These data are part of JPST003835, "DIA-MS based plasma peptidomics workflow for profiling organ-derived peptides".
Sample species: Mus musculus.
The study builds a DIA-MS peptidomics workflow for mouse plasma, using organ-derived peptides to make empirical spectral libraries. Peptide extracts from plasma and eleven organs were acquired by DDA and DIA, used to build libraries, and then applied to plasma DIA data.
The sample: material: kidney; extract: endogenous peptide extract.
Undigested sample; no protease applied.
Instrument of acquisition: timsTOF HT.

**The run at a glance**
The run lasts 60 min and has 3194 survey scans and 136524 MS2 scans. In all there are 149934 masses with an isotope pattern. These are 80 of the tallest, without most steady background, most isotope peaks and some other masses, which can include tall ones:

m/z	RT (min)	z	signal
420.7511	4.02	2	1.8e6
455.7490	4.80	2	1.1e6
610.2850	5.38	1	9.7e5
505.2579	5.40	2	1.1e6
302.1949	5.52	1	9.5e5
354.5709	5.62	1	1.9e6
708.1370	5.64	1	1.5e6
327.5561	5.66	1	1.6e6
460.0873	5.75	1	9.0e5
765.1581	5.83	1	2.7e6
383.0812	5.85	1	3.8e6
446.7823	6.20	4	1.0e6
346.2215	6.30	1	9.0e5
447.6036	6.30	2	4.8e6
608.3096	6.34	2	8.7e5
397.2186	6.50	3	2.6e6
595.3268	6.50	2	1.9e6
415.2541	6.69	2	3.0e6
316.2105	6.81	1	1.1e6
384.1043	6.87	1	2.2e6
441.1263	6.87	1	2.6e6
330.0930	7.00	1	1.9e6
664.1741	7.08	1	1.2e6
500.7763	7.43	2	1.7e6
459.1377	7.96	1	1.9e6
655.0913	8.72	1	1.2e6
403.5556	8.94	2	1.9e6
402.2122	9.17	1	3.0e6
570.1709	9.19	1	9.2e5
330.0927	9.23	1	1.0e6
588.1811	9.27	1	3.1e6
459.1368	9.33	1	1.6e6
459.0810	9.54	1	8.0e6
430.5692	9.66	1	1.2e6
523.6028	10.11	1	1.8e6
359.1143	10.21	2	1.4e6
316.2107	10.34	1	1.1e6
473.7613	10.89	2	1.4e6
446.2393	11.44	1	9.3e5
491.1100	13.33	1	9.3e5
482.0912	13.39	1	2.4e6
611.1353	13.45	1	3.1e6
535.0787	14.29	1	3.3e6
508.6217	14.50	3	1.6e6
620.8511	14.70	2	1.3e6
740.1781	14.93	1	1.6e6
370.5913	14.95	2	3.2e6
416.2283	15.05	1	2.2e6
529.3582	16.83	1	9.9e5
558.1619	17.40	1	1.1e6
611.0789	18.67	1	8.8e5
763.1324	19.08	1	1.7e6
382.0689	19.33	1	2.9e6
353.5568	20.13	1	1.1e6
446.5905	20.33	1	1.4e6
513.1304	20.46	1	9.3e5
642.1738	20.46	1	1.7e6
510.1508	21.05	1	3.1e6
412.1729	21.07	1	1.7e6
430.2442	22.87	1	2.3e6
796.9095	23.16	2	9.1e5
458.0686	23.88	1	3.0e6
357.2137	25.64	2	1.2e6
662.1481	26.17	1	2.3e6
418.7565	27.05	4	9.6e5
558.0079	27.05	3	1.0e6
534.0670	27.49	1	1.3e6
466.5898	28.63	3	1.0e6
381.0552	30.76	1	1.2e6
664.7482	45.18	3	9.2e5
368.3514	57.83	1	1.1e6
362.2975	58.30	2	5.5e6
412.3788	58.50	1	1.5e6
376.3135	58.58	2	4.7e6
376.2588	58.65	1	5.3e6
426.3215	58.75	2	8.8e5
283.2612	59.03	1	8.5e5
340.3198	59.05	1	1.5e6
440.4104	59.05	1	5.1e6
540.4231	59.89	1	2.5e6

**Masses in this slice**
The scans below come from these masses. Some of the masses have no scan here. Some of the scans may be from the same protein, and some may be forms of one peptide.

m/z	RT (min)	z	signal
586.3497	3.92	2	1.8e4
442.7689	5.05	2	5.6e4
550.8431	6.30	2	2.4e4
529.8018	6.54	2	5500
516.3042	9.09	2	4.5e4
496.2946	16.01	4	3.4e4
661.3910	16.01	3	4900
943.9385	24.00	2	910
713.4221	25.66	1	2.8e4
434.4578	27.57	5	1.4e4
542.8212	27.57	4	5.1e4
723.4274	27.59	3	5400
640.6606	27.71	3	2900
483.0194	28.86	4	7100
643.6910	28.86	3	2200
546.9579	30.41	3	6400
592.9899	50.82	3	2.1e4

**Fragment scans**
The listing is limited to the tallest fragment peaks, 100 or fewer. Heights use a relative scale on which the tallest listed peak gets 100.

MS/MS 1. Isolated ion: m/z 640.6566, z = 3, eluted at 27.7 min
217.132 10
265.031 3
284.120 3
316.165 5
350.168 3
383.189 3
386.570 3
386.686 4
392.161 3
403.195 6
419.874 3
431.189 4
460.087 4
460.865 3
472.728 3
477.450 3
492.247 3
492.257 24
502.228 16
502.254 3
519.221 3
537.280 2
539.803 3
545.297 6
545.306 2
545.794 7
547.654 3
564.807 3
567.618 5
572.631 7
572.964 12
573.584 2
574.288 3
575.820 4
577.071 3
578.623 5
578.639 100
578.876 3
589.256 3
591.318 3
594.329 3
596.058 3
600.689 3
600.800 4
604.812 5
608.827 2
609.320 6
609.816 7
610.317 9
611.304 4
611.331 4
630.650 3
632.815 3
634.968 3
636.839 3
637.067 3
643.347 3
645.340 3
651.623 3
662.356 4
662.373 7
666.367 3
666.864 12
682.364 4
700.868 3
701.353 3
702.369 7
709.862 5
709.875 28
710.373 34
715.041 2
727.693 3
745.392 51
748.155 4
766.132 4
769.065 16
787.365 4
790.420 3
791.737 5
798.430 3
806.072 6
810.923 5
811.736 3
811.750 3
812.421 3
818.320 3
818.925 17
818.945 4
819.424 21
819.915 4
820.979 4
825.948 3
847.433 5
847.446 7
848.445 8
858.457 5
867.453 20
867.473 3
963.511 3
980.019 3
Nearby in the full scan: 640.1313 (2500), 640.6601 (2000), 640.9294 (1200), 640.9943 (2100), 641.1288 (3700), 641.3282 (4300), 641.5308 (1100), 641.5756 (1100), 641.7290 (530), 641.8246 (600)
Explained peaks: 284.120: b3; 316.165: internal PFA; 403.195: a4; 431.189: b4; 492.257: y4; 502.228: b5; 545.297: y10^2; 545.794: y10^2 iso1; 574.288: y5-NH3; 578.639: y16^3; 589.256: b6; 591.318: y5; 600.800: y11-H2O^2; 609.816: y11^2; 610.317: y11^2 iso1; 645.340: y6-NH3; 662.356: y6; 666.367: y12^2; 700.868: y13-H2O^2; 701.353: y13-NH3^2; 709.875: y13^2; 710.373: y13^2 iso1; 745.392: y14^2; 790.420: y7; 818.925: y15^2; 819.424: y15^2 iso1; 847.446: y8; 858.457: y16-H2O^2; 867.453: y16^2
Proposed peptide: ADPFASLENKGQAVPRGY (confidence 99%)

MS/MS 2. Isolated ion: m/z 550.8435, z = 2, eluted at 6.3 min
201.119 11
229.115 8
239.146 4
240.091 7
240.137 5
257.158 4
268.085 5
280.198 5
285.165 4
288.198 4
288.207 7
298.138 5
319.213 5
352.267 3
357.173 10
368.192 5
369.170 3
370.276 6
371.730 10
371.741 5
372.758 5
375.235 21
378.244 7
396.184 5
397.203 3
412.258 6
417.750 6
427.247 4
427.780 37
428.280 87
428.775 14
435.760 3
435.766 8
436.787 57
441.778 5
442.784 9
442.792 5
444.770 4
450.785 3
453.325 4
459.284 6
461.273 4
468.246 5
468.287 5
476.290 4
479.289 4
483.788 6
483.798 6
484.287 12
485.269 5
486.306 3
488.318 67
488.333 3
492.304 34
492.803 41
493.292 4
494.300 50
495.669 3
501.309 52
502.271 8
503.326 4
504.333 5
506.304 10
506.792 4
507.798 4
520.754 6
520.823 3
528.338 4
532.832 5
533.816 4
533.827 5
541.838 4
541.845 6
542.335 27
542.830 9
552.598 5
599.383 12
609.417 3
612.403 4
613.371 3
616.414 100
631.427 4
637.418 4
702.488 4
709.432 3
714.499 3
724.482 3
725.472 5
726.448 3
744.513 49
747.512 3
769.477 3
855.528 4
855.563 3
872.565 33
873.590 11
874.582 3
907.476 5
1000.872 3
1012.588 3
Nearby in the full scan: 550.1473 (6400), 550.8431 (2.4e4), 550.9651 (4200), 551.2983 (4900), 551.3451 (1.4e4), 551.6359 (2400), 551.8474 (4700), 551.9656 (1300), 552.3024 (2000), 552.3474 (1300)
Explained peaks: 229.115: b2; 257.158: internal QK; 357.173: b3; 372.758: y6^2; 375.235: y3; 427.780: y7-H2O^2; 428.280: y7-NH3^2; 436.787: y7^2; 441.778: b7^2; 468.246: b4-NH3; 476.290: b8-H2O^2; 485.269: b4; 488.318: y4; 492.304: y8-H2O^2; 492.803: y8-NH3^2; 501.309: y8^2; 541.838: precursor-H2O^2; 542.335: precursor-NH3^2; 599.383: y5-NH3; 613.371: b5; 616.414: y5; 709.432: b6-NH3; 726.448: b6; 744.513: y6; 855.528: y7-NH3; 872.565: y7
Proposed peptide: VEQKKIRSL (confidence 99%)

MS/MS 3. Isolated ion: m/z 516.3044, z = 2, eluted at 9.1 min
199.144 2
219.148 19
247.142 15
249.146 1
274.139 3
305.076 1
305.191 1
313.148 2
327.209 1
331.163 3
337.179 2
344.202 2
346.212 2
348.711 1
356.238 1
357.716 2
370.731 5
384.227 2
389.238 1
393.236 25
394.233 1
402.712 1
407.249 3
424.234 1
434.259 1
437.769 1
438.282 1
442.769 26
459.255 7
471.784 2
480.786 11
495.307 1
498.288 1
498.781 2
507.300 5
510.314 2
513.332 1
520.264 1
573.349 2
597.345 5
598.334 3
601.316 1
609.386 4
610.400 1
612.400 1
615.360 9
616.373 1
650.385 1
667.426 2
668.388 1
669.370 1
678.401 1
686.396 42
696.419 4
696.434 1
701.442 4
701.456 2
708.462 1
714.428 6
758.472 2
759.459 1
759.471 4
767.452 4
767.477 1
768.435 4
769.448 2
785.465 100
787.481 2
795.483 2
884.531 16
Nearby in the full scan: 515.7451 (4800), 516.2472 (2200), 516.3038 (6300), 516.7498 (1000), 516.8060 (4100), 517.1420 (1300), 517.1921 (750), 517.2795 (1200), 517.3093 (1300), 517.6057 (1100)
Explained peaks: 199.144: internal VV; 219.148: a2; 247.142: b2; 274.139: y3; 313.148: y4-H2O; 331.163: y4; 346.212: b3; 356.238: internal ARK; 370.731: b7-H2O^2; 384.227: y8-H2O^2; 393.236: y8^2; 434.259: y9-NH3^2; 442.769: y9^2; 459.255: y5; 471.784: b9^2; 507.300: precursor-H2O^2; 573.349: b5; 597.345: y6-H2O; 598.334: y6-NH3; 615.360: y6; 668.388: y7-H2O; 669.370: y7-NH3; 686.396: y7; 701.442: b6; 758.472: b7; 767.452: y8-H2O; 768.435: y8-NH3; 785.465: y8; 884.531: y9
Proposed peptide: FVVARKGPSA (confidence 99%)

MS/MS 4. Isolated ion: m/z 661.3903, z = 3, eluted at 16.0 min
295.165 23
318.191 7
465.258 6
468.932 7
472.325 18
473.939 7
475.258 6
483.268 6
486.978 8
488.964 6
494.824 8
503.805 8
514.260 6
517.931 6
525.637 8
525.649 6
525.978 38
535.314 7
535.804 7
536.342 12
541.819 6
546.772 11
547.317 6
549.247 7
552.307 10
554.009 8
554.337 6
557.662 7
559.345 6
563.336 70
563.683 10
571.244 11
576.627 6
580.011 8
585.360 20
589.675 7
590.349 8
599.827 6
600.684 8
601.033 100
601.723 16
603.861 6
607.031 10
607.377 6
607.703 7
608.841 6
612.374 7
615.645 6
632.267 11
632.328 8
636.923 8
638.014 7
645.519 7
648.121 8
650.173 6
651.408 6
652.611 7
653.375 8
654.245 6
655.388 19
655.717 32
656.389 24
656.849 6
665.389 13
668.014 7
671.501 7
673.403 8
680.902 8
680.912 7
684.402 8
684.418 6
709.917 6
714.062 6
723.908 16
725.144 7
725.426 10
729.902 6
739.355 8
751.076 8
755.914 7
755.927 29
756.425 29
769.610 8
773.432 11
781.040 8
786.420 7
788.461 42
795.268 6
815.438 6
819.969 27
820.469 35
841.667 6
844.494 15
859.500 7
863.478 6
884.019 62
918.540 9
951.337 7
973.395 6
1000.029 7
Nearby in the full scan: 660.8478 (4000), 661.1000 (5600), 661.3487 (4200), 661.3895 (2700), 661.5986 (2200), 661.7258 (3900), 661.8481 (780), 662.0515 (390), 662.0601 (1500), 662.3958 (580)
Explained peaks: 295.165: y2; 472.325: b4; 514.260: internal DELR; 536.342: y4; 541.819: b9^2; 585.360: y9^2; 655.388: b11^2; 655.717: precursor-NH3^3; 673.403: y5; 684.402: b6; 723.908: b12^2; 755.927: y12^2; 756.425: y12^2 iso1; 819.969: y13^2; 820.469: y13^2 iso1; 844.494: b14^2; 884.019: y14^2
Proposed peptide: SKKKPDELRNLHKLLY (confidence 99%)

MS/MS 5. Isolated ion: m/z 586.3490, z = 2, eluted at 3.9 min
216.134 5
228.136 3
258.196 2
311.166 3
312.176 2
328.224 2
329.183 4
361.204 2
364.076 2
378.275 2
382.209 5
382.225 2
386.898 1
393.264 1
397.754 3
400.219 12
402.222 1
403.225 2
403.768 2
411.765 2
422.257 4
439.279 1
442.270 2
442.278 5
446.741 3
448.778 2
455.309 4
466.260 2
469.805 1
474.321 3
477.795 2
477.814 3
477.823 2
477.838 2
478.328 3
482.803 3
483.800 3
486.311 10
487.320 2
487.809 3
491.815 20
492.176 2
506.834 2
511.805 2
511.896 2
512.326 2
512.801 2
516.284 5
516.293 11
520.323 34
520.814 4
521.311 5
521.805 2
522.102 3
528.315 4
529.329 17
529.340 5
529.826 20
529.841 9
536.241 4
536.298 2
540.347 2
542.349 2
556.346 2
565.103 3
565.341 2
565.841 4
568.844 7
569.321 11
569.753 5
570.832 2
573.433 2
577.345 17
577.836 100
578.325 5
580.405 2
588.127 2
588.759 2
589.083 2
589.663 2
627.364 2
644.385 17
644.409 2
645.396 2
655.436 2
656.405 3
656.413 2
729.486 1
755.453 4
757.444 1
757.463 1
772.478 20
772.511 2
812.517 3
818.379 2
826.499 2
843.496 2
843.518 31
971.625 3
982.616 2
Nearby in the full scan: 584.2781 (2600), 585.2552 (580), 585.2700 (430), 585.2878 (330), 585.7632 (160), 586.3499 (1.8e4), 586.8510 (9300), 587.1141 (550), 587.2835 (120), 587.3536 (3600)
Explained peaks: 216.134: internal SK; 228.136: internal AVG; 329.183: b3; 382.209: b4-H2O; 397.754: b7-H2O^2; 400.219: b4; 422.257: y8^2; 442.278: b8^2; 455.309: internal KRAV; 477.795: y9-NH3^2; 482.803: b9-H2O^2; 486.311: y9^2; 491.815: b9^2; 511.805: b10-NH3^2; 516.293: y5; 520.323: b10^2; 520.814: y10-H2O^2; 521.311: y10-NH3^2; 528.315: b5; 529.826: y10^2; 577.345: precursor-H2O^2; 577.836: precursor-NH3^2; 627.364: y6-NH3; 644.385: y6; 656.405: b6; 755.453: y7-NH3; 772.478: y7; 812.517: b7; 826.499: y8-NH3; 843.518: y8; 971.625: y9; 982.616: b9
Proposed peptide: (+42.01)-ASKAKKRAVGN (confidence 99%)

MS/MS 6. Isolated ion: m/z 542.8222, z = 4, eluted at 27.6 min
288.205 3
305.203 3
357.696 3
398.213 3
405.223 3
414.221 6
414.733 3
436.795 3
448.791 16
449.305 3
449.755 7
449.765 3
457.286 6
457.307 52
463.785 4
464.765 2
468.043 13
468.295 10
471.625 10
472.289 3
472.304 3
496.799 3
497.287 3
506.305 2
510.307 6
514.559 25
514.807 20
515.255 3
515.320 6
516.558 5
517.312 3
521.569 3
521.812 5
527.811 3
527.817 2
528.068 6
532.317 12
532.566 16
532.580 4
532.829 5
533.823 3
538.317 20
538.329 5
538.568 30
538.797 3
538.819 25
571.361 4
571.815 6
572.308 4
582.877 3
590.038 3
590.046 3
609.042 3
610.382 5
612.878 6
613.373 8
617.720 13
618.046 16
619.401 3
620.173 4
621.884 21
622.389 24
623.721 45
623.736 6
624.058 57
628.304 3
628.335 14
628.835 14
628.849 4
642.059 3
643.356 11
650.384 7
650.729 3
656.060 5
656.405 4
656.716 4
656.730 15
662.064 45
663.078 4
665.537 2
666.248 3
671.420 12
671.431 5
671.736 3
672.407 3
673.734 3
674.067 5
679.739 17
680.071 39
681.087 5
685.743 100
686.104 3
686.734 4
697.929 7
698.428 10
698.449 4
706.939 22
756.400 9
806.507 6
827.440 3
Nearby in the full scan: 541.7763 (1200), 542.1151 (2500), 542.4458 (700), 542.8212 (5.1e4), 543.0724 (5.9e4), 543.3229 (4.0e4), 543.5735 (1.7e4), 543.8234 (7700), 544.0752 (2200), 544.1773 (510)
Explained peaks: 305.203: y7^3; 414.221: b8^2; 448.791: y7-NH3^2; 457.286: internal TRAK; 457.307: y7^2; 468.043: y16^4; 468.295: y16^4 iso1; 471.625: y12^3; 496.799: y17^4; 506.305: y8-NH3^2; 514.559: y18^4; 514.807: y18^4 iso1; 538.317: precursor-H2O^4; 538.568: precursor-NH3^4; 538.819: precursor-NH3^4 iso1; 571.361: y9^2; 590.038: y15^3; 612.878: y10-H2O^2; 613.373: y10-NH3^2; 621.884: y10^2; 622.389: y10^2 iso1; 623.721: y16^3; 624.058: y16^3 iso1; 628.304: b6; 628.335: b12^2; 628.835: b12^2 iso1; 662.064: y17^3; 671.420: y11^2; 685.743: y18^3; 697.929: y12-H2O^2; 698.428: y12-NH3^2; 706.939: y12^2; 756.400: b7; 806.507: y14^2; 827.440: b8
Proposed peptide: (+42.01)-AADTRAKAVTLDLRRRLLS (confidence 99%)

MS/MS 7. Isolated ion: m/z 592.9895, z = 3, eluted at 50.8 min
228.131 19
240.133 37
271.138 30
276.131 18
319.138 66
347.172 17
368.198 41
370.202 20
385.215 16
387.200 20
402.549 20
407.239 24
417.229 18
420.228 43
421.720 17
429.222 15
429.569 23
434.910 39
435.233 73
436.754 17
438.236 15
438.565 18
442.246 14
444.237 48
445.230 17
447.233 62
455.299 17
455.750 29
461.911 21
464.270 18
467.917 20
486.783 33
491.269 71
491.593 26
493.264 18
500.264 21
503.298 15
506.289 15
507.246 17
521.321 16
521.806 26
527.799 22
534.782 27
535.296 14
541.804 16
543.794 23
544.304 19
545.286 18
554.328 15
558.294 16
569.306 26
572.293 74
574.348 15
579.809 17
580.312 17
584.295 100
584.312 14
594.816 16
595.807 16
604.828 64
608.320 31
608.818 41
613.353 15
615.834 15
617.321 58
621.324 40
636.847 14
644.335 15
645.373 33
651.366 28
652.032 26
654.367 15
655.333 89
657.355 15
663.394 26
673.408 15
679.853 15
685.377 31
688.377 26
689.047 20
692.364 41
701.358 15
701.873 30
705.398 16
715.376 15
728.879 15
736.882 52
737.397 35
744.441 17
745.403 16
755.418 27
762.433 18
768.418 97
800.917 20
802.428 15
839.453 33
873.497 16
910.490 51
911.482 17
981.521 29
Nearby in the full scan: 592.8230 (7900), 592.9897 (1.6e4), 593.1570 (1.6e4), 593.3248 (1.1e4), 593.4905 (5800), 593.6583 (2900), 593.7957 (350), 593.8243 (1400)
Explained peaks: 655.333: y7; 768.418: y8; 802.428: b17-H2O^2; 839.453: b8; 910.490: b9
Proposed peptide: VLNNPMAVAVLGAGASRH (confidence 60%); else PTAPPPPPYPYLVTGIP (confidence 10%)
More than one sequence is compatible with the scan.

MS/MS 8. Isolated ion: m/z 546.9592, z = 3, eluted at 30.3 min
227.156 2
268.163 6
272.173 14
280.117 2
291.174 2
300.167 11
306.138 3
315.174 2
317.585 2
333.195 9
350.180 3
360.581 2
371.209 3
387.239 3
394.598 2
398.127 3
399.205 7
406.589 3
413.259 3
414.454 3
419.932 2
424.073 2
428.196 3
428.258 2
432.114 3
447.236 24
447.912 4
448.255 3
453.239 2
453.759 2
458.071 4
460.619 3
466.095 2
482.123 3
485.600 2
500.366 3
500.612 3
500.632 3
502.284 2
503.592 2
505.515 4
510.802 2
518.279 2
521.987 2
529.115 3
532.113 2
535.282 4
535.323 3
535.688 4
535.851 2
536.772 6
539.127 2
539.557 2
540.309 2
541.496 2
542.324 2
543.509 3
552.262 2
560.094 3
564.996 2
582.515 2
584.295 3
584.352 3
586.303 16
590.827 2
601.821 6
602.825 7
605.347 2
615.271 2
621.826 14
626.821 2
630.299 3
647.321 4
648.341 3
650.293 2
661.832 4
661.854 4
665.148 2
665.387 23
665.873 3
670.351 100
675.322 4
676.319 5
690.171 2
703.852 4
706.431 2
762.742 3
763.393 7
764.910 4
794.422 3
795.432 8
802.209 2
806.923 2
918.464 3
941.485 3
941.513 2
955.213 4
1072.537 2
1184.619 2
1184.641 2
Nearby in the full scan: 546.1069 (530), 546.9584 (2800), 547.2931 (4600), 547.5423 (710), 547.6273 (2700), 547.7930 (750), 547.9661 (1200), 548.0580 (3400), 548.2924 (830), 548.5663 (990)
Explained peaks: 268.163: internal PAV; 272.173: a2; 300.167: b2; 333.195: y5^2; 399.205: internal PAVM; 413.259: internal QRK; 447.236: y11^3; 536.772: y8^2; 586.303: y9^2; 621.826: y10^2; 661.832: y11-NH3^2; 665.387: y5; 670.351: y11^2; 675.322: internal PAVMFE; 763.393: y12^2; 794.422: y6; 941.485: y7; 1072.537: y8
Proposed peptide: IWPAVMFEPQRKH (confidence 99%)

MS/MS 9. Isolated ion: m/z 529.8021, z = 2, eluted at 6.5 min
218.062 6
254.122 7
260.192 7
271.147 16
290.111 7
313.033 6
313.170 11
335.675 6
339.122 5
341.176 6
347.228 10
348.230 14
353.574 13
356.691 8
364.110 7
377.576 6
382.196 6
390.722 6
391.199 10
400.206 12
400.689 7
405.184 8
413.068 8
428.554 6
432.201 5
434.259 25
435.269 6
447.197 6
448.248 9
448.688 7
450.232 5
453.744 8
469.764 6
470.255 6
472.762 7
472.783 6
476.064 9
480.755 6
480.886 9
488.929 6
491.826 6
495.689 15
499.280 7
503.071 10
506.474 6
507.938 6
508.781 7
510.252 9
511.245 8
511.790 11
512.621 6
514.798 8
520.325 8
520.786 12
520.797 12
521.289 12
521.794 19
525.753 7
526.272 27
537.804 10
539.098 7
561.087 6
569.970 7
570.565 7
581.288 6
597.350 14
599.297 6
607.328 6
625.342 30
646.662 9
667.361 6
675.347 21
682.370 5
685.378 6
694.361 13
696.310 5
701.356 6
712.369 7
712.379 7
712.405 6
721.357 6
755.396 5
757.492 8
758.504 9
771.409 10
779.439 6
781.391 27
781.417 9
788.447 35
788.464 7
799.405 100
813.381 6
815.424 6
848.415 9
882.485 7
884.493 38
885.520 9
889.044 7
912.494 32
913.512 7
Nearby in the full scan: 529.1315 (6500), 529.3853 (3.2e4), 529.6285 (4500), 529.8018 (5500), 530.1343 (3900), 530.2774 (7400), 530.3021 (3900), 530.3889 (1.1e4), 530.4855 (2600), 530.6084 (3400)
Explained peaks: 254.122: b2-NH3; 260.192: y2; 271.147: b2; 313.170: b6^2; 347.228: y3; 356.691: b7^2; 391.199: b8-H2O^2; 400.206: b8^2; 434.259: y4; 472.783: y9^2; 520.797: precursor-H2O^2; 521.289: precursor-NH3^2; 526.272: b5; 597.350: a6; 607.328: b6-H2O; 625.342: b6; 694.361: b7-H2O; 712.369: b7; 771.409: a8; 781.391: b8-H2O; 788.447: y8; 799.405: b8; 884.493: a9; 912.494: b9
Proposed peptide: NRPGTVSSLK (confidence 99%)

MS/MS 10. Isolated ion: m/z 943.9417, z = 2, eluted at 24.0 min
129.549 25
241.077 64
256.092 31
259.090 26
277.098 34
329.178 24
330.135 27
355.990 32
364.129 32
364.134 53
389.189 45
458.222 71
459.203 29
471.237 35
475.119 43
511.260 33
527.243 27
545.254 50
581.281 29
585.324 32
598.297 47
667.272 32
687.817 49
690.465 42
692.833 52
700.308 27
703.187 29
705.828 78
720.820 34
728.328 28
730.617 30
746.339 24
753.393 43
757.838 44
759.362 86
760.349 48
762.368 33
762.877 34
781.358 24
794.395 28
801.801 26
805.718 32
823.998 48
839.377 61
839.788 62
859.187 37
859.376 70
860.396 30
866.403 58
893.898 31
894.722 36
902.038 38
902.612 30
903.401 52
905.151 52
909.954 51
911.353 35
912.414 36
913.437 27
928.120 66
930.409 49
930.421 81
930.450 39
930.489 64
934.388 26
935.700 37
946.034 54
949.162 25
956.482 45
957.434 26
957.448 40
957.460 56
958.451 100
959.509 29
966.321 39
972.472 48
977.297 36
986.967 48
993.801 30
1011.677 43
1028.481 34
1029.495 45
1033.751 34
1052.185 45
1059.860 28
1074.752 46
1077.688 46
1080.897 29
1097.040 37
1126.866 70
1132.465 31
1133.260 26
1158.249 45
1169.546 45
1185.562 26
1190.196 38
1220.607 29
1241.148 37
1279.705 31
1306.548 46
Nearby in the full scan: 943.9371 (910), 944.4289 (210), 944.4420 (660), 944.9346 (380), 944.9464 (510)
Explained peaks: 256.092: b3-H2O; 259.090: y2-H2O; 364.134: y3; 458.222: b5; 459.203: y4-H2O; 527.243: b6-H2O; 545.254: b6; 859.376: b9; 860.396: y8; 930.421: b10; 957.448: y9; 1028.481: y10
Proposed peptide: DTGLASAQDAPTGPQLSEE (confidence 99%)

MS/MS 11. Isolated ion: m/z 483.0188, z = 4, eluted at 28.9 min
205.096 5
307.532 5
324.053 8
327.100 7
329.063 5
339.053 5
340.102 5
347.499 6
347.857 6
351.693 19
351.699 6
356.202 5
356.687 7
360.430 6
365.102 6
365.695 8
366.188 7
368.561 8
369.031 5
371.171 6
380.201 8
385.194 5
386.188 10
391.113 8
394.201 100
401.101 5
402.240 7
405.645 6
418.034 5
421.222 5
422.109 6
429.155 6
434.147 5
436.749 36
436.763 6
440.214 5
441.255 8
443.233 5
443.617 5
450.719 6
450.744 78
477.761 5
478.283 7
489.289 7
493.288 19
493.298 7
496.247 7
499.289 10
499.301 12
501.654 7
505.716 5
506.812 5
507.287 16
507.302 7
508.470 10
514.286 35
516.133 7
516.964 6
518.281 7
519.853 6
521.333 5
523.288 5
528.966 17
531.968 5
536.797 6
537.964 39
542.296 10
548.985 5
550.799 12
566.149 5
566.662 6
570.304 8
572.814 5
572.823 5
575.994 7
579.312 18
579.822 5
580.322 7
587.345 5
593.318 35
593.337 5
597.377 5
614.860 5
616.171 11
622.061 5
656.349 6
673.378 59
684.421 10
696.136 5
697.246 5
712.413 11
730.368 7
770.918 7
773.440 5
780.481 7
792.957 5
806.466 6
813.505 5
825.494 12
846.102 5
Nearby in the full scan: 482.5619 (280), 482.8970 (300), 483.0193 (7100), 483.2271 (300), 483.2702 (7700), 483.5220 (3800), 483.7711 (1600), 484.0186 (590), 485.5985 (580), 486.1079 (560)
Explained peaks: 205.096: y1; 356.202: internal QRA; 356.687: b6-H2O^2; 365.695: b6^2; 385.194: b7-H2O^2; 394.201: b7^2; 441.255: internal GVQR; 450.744: b8^2; 478.283: b4; 507.287: b9^2; 514.286: b14^3; 537.964: b15^3; 542.296: b10-NH3^2; 550.799: b10^2; 570.304: b11-H2O^2; 579.312: b11^2; 593.318: b5; 656.349: y5-NH3; 673.378: y5; 730.368: b6; 770.918: b14^2
Proposed peptide: RHLADHGLLSGVQRAIW (confidence 99%)

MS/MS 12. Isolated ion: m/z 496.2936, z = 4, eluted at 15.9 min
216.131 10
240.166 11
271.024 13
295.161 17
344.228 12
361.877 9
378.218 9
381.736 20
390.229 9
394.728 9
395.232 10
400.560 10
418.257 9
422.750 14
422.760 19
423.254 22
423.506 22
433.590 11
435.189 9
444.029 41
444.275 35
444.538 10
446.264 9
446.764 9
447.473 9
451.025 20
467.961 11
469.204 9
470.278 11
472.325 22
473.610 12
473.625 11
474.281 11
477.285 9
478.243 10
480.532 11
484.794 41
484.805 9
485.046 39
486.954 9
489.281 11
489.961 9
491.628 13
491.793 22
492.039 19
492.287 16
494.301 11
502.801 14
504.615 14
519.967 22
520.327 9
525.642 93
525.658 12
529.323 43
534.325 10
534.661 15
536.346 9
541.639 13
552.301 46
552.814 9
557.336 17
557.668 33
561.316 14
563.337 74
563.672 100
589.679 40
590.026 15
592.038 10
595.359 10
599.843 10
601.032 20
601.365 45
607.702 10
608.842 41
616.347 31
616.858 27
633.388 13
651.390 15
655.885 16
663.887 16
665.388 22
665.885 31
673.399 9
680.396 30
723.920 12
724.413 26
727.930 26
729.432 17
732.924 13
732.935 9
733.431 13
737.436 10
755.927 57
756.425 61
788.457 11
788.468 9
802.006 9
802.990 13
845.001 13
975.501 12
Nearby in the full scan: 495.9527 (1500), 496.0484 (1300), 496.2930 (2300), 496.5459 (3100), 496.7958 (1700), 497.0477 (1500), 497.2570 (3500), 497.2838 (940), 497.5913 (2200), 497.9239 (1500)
Same neutral mass as scan 4, in a different charge state and at about the same time. Recurring here: that scan's b4, b12^2, y2, y4, y5 and y12^2.
Explained peaks: 216.131: b2; 295.161: y2; 344.228: b3; 433.590: y10^3; 472.325: b4; 491.793: precursor-H2O^4; 492.039: precursor-NH3^4; 492.287: precursor-NH3^4 iso1; 525.642: b13^3; 536.346: y4; 563.337: b14^3; 563.672: b14^3 iso1; 589.679: y14^3; 601.032: b15^3; 673.399: y5; 723.920: b12^2; 755.927: y12^2; 756.425: y12^2 iso1
Proposed peptide: SKKKPDELRNLHKLLY (confidence 99%)

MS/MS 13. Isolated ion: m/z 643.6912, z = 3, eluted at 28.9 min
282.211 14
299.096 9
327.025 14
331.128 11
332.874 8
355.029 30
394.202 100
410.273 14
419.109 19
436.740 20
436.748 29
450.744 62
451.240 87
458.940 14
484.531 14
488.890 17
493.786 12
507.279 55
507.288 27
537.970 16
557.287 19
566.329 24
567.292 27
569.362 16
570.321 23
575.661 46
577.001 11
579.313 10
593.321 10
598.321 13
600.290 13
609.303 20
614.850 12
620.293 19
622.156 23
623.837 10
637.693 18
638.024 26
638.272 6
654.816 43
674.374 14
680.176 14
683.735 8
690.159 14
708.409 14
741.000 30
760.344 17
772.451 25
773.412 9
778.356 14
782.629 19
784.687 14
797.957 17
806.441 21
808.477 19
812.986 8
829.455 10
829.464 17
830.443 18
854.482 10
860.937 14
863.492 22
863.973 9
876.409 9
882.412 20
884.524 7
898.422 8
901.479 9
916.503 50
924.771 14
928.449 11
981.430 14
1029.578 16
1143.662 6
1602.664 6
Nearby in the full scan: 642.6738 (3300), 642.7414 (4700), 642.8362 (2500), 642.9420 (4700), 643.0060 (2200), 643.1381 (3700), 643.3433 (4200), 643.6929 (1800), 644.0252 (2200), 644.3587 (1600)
Same neutral mass as scan 11, in a different charge state and at about the same time. The peaks in common include that scan's b5, b7^2, b8^2, b9^2 and b11^2.
Explained peaks: 394.202: b7^2; 450.744: b8^2; 507.288: b9^2; 579.313: b11^2; 593.321: b5; 637.693: precursor-H2O^3; 638.024: precursor-NH3^3; 772.451: y6; 806.441: b15^2; 829.464: y7; 854.482: b16-NH3^2; 916.503: y8; 1029.578: y9
Proposed peptide: RHLADHGLLSGVQRAIW (confidence 90%)

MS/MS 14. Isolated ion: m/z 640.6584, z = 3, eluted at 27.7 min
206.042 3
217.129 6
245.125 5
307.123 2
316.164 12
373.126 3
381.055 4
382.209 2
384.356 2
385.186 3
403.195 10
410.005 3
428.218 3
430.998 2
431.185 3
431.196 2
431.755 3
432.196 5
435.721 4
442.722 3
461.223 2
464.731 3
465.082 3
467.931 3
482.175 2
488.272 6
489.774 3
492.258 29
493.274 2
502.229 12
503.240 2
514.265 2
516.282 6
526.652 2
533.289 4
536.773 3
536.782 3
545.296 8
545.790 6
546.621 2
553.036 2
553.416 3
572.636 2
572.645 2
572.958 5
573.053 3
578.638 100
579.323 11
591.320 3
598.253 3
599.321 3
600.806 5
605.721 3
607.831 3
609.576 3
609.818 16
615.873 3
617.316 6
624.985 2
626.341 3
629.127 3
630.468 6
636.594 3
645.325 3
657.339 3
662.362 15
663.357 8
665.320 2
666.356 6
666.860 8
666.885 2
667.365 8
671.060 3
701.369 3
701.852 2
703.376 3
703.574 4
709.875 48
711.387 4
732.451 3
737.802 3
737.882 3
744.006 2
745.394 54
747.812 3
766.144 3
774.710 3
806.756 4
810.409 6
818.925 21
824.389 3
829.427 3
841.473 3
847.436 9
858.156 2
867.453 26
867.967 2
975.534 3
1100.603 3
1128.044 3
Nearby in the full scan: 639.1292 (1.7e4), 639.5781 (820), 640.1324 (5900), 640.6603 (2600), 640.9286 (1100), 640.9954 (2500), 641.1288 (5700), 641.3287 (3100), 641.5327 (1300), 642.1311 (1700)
The same precursor as scan 1 and at about the same time. Shared peaks include scan 1's y10^2, y11^2, y12^2, y13^2, y14^2, y15^2, y16^2 and y16^3.
Explained peaks: 316.164: internal PFA; 403.195: a4; 431.196: b4; 488.272: y9^2; 492.258: y4; 502.229: b5; 516.282: internal PFASL; 536.782: y10-NH3^2; 545.296: y10^2; 578.638: y16^3; 591.320: y5; 600.806: y11-H2O^2; 609.818: y11^2; 645.325: y6-NH3; 657.339: y12-H2O^2; 662.362: y6; 665.320: b13^2; 666.356: y12^2; 666.860: y12^2 iso1; 667.365: y12^2 iso2; 701.369: y13-NH3^2; 709.875: y13^2; 745.394: y14^2; 810.409: y15-NH3^2; 818.925: y15^2; 847.436: y8; 867.453: y16^2; 975.534: y9
Proposed peptide: ADPFASLENKGQAVPRGY (confidence 99%)

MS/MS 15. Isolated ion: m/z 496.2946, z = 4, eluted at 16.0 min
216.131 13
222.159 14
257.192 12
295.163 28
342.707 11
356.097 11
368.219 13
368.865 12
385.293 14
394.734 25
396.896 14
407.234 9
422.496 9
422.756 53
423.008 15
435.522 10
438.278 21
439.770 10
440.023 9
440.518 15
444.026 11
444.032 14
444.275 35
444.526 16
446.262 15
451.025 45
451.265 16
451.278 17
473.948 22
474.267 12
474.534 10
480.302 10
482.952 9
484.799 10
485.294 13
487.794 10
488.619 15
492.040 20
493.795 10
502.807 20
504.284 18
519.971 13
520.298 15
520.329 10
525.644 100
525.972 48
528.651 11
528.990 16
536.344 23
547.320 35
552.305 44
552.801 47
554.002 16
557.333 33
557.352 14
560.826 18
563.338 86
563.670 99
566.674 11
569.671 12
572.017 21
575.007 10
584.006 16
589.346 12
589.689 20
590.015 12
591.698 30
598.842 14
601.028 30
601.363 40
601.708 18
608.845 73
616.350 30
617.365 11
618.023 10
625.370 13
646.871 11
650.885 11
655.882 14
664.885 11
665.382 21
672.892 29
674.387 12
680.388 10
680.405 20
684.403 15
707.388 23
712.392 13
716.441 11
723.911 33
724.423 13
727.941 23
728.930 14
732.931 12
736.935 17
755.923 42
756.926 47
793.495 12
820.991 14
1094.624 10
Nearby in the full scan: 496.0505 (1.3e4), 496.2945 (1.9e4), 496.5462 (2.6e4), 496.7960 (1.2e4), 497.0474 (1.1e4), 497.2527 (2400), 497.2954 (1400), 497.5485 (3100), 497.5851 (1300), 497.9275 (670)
The same neutral mass as scan 4, at another charge and at about the same time. Recurring here: scan 4's b6, b12^2, y2, y4 and y12^2.
Explained peaks: 216.131: b2; 295.163: y2; 342.707: b6^2; 385.293: internal KKK; 407.234: b7^2; 474.534: y15^4; 482.952: b12^3; 492.040: precursor-NH3^4; 504.284: y12^3; 520.298: y8-NH3^2; 525.644: b13^3; 536.344: y4; 563.338: b14^3; 563.670: b14^3 iso1; 589.689: y14^3; 598.842: b10^2; 601.028: b15^3; 601.363: b15^3 iso1; 646.871: b11-NH3^2; 684.403: b6; 707.388: y11^2; 723.911: b12^2; 755.923: y12^2
Proposed peptide: SKKKPDELRNLHKLLY (confidence 99%)

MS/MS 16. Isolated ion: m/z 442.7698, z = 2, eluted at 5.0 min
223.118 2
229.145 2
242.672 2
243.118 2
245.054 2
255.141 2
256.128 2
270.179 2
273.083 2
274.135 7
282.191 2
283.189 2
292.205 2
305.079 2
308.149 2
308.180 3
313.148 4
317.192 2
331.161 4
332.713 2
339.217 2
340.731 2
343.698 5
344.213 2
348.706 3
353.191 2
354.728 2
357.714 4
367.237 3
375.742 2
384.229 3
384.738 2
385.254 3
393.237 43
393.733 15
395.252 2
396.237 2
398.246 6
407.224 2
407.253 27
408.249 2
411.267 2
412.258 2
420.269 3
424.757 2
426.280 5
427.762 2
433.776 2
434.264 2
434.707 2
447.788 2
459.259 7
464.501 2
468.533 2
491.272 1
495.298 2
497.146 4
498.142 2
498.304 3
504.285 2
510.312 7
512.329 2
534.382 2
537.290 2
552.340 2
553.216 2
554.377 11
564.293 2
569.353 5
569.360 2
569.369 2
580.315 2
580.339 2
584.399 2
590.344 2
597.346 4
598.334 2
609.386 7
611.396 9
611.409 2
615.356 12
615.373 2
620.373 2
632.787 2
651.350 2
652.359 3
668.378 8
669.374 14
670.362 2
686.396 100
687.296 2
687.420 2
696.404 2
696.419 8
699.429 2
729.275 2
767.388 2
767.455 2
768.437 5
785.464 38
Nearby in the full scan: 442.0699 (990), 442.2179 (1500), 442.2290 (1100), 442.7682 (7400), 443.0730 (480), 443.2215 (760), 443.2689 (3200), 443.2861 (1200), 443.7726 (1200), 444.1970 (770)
Compared with scan 3, the neutral mass is about 147.07 Da lighter. Recurring here: scan 3's y3, y4, y5, y6, y7, y8 and y8^2. Moved by the same mass, divided by the ion's charge: that scan's b5 to 426.280 (b4 here), b6 to 554.377 (b5 here), b7 to 611.396 (b6 here), b9^2 to 398.246 (b8^2 here).
Explained peaks: 256.128: y3-H2O; 270.179: b3; 274.135: y3; 308.180: y6^2; 313.148: y4-H2O; 331.161: y4; 343.698: y7^2; 354.728: b7^2; 384.229: y8-H2O^2; 393.237: y8^2; 398.246: b8^2; 426.280: b4; 434.264: precursor-NH3^2; 459.259: y5; 554.377: b5; 597.346: y6-H2O; 598.334: y6-NH3; 611.396: b6; 615.356: y6; 668.378: y7-H2O; 669.374: y7-NH3; 686.396: y7; 767.455: y8-H2O; 768.437: y8-NH3; 785.464: y8
Proposed peptide: VVARKGPSA (confidence 99%)

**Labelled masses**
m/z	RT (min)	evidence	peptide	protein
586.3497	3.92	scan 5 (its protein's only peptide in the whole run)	(+42.01)-ASKAKKRAVGN	Bccip (rests on one peptide)
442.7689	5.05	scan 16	VVARKGPSA	Inmt
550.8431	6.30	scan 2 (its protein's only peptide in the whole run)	VEQKKIRSL	Mrpl33 (rests on one peptide)
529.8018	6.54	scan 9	NRPGTVSSLK	Dek
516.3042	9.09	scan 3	FVVARKGPSA	Inmt
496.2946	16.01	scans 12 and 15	SKKKPDELRNLHKLLY	Dek
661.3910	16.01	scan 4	SKKKPDELRNLHKLLY	Dek
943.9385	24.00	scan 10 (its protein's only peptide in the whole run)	DTGLASAQDAPTGPQLSEE	Ankmy2 (rests on one peptide)
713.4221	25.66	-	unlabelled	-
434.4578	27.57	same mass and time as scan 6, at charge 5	(+42.01)-AADTRAKAVTLDLRRRLLS	Phykpl
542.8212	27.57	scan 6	(+42.01)-AADTRAKAVTLDLRRRLLS	Phykpl
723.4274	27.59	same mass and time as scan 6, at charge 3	(+42.01)-AADTRAKAVTLDLRRRLLS	Phykpl
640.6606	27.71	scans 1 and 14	ADPFASLENKGQAVPRGY	Agtrap
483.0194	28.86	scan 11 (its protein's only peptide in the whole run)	RHLADHGLLSGVQRAIW	Mrps14 (rests on one peptide)
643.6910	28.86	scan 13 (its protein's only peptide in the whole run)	RHLADHGLLSGVQRAIW	Mrps14 (rests on one peptide)
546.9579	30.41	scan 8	IWPAVMFEPQRKH	Acer3
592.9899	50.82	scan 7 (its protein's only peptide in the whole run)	VLNNPMAVAVLGAGASRH (uncertain)	Dmrta1, if the peptide is right (rests on one peptide)

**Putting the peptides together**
- Scans 3 and 16: 2 peptides of Indolethylamine N-methyltransferase (Inmt, P40936). These scans cover residues 255-264 of its 264 residues.
- Scans 4, 9, 12 and 15: 2 peptides of Protein DEK (Dek, Q7TNV0). These scans cover residues 103-128 of its 380 residues.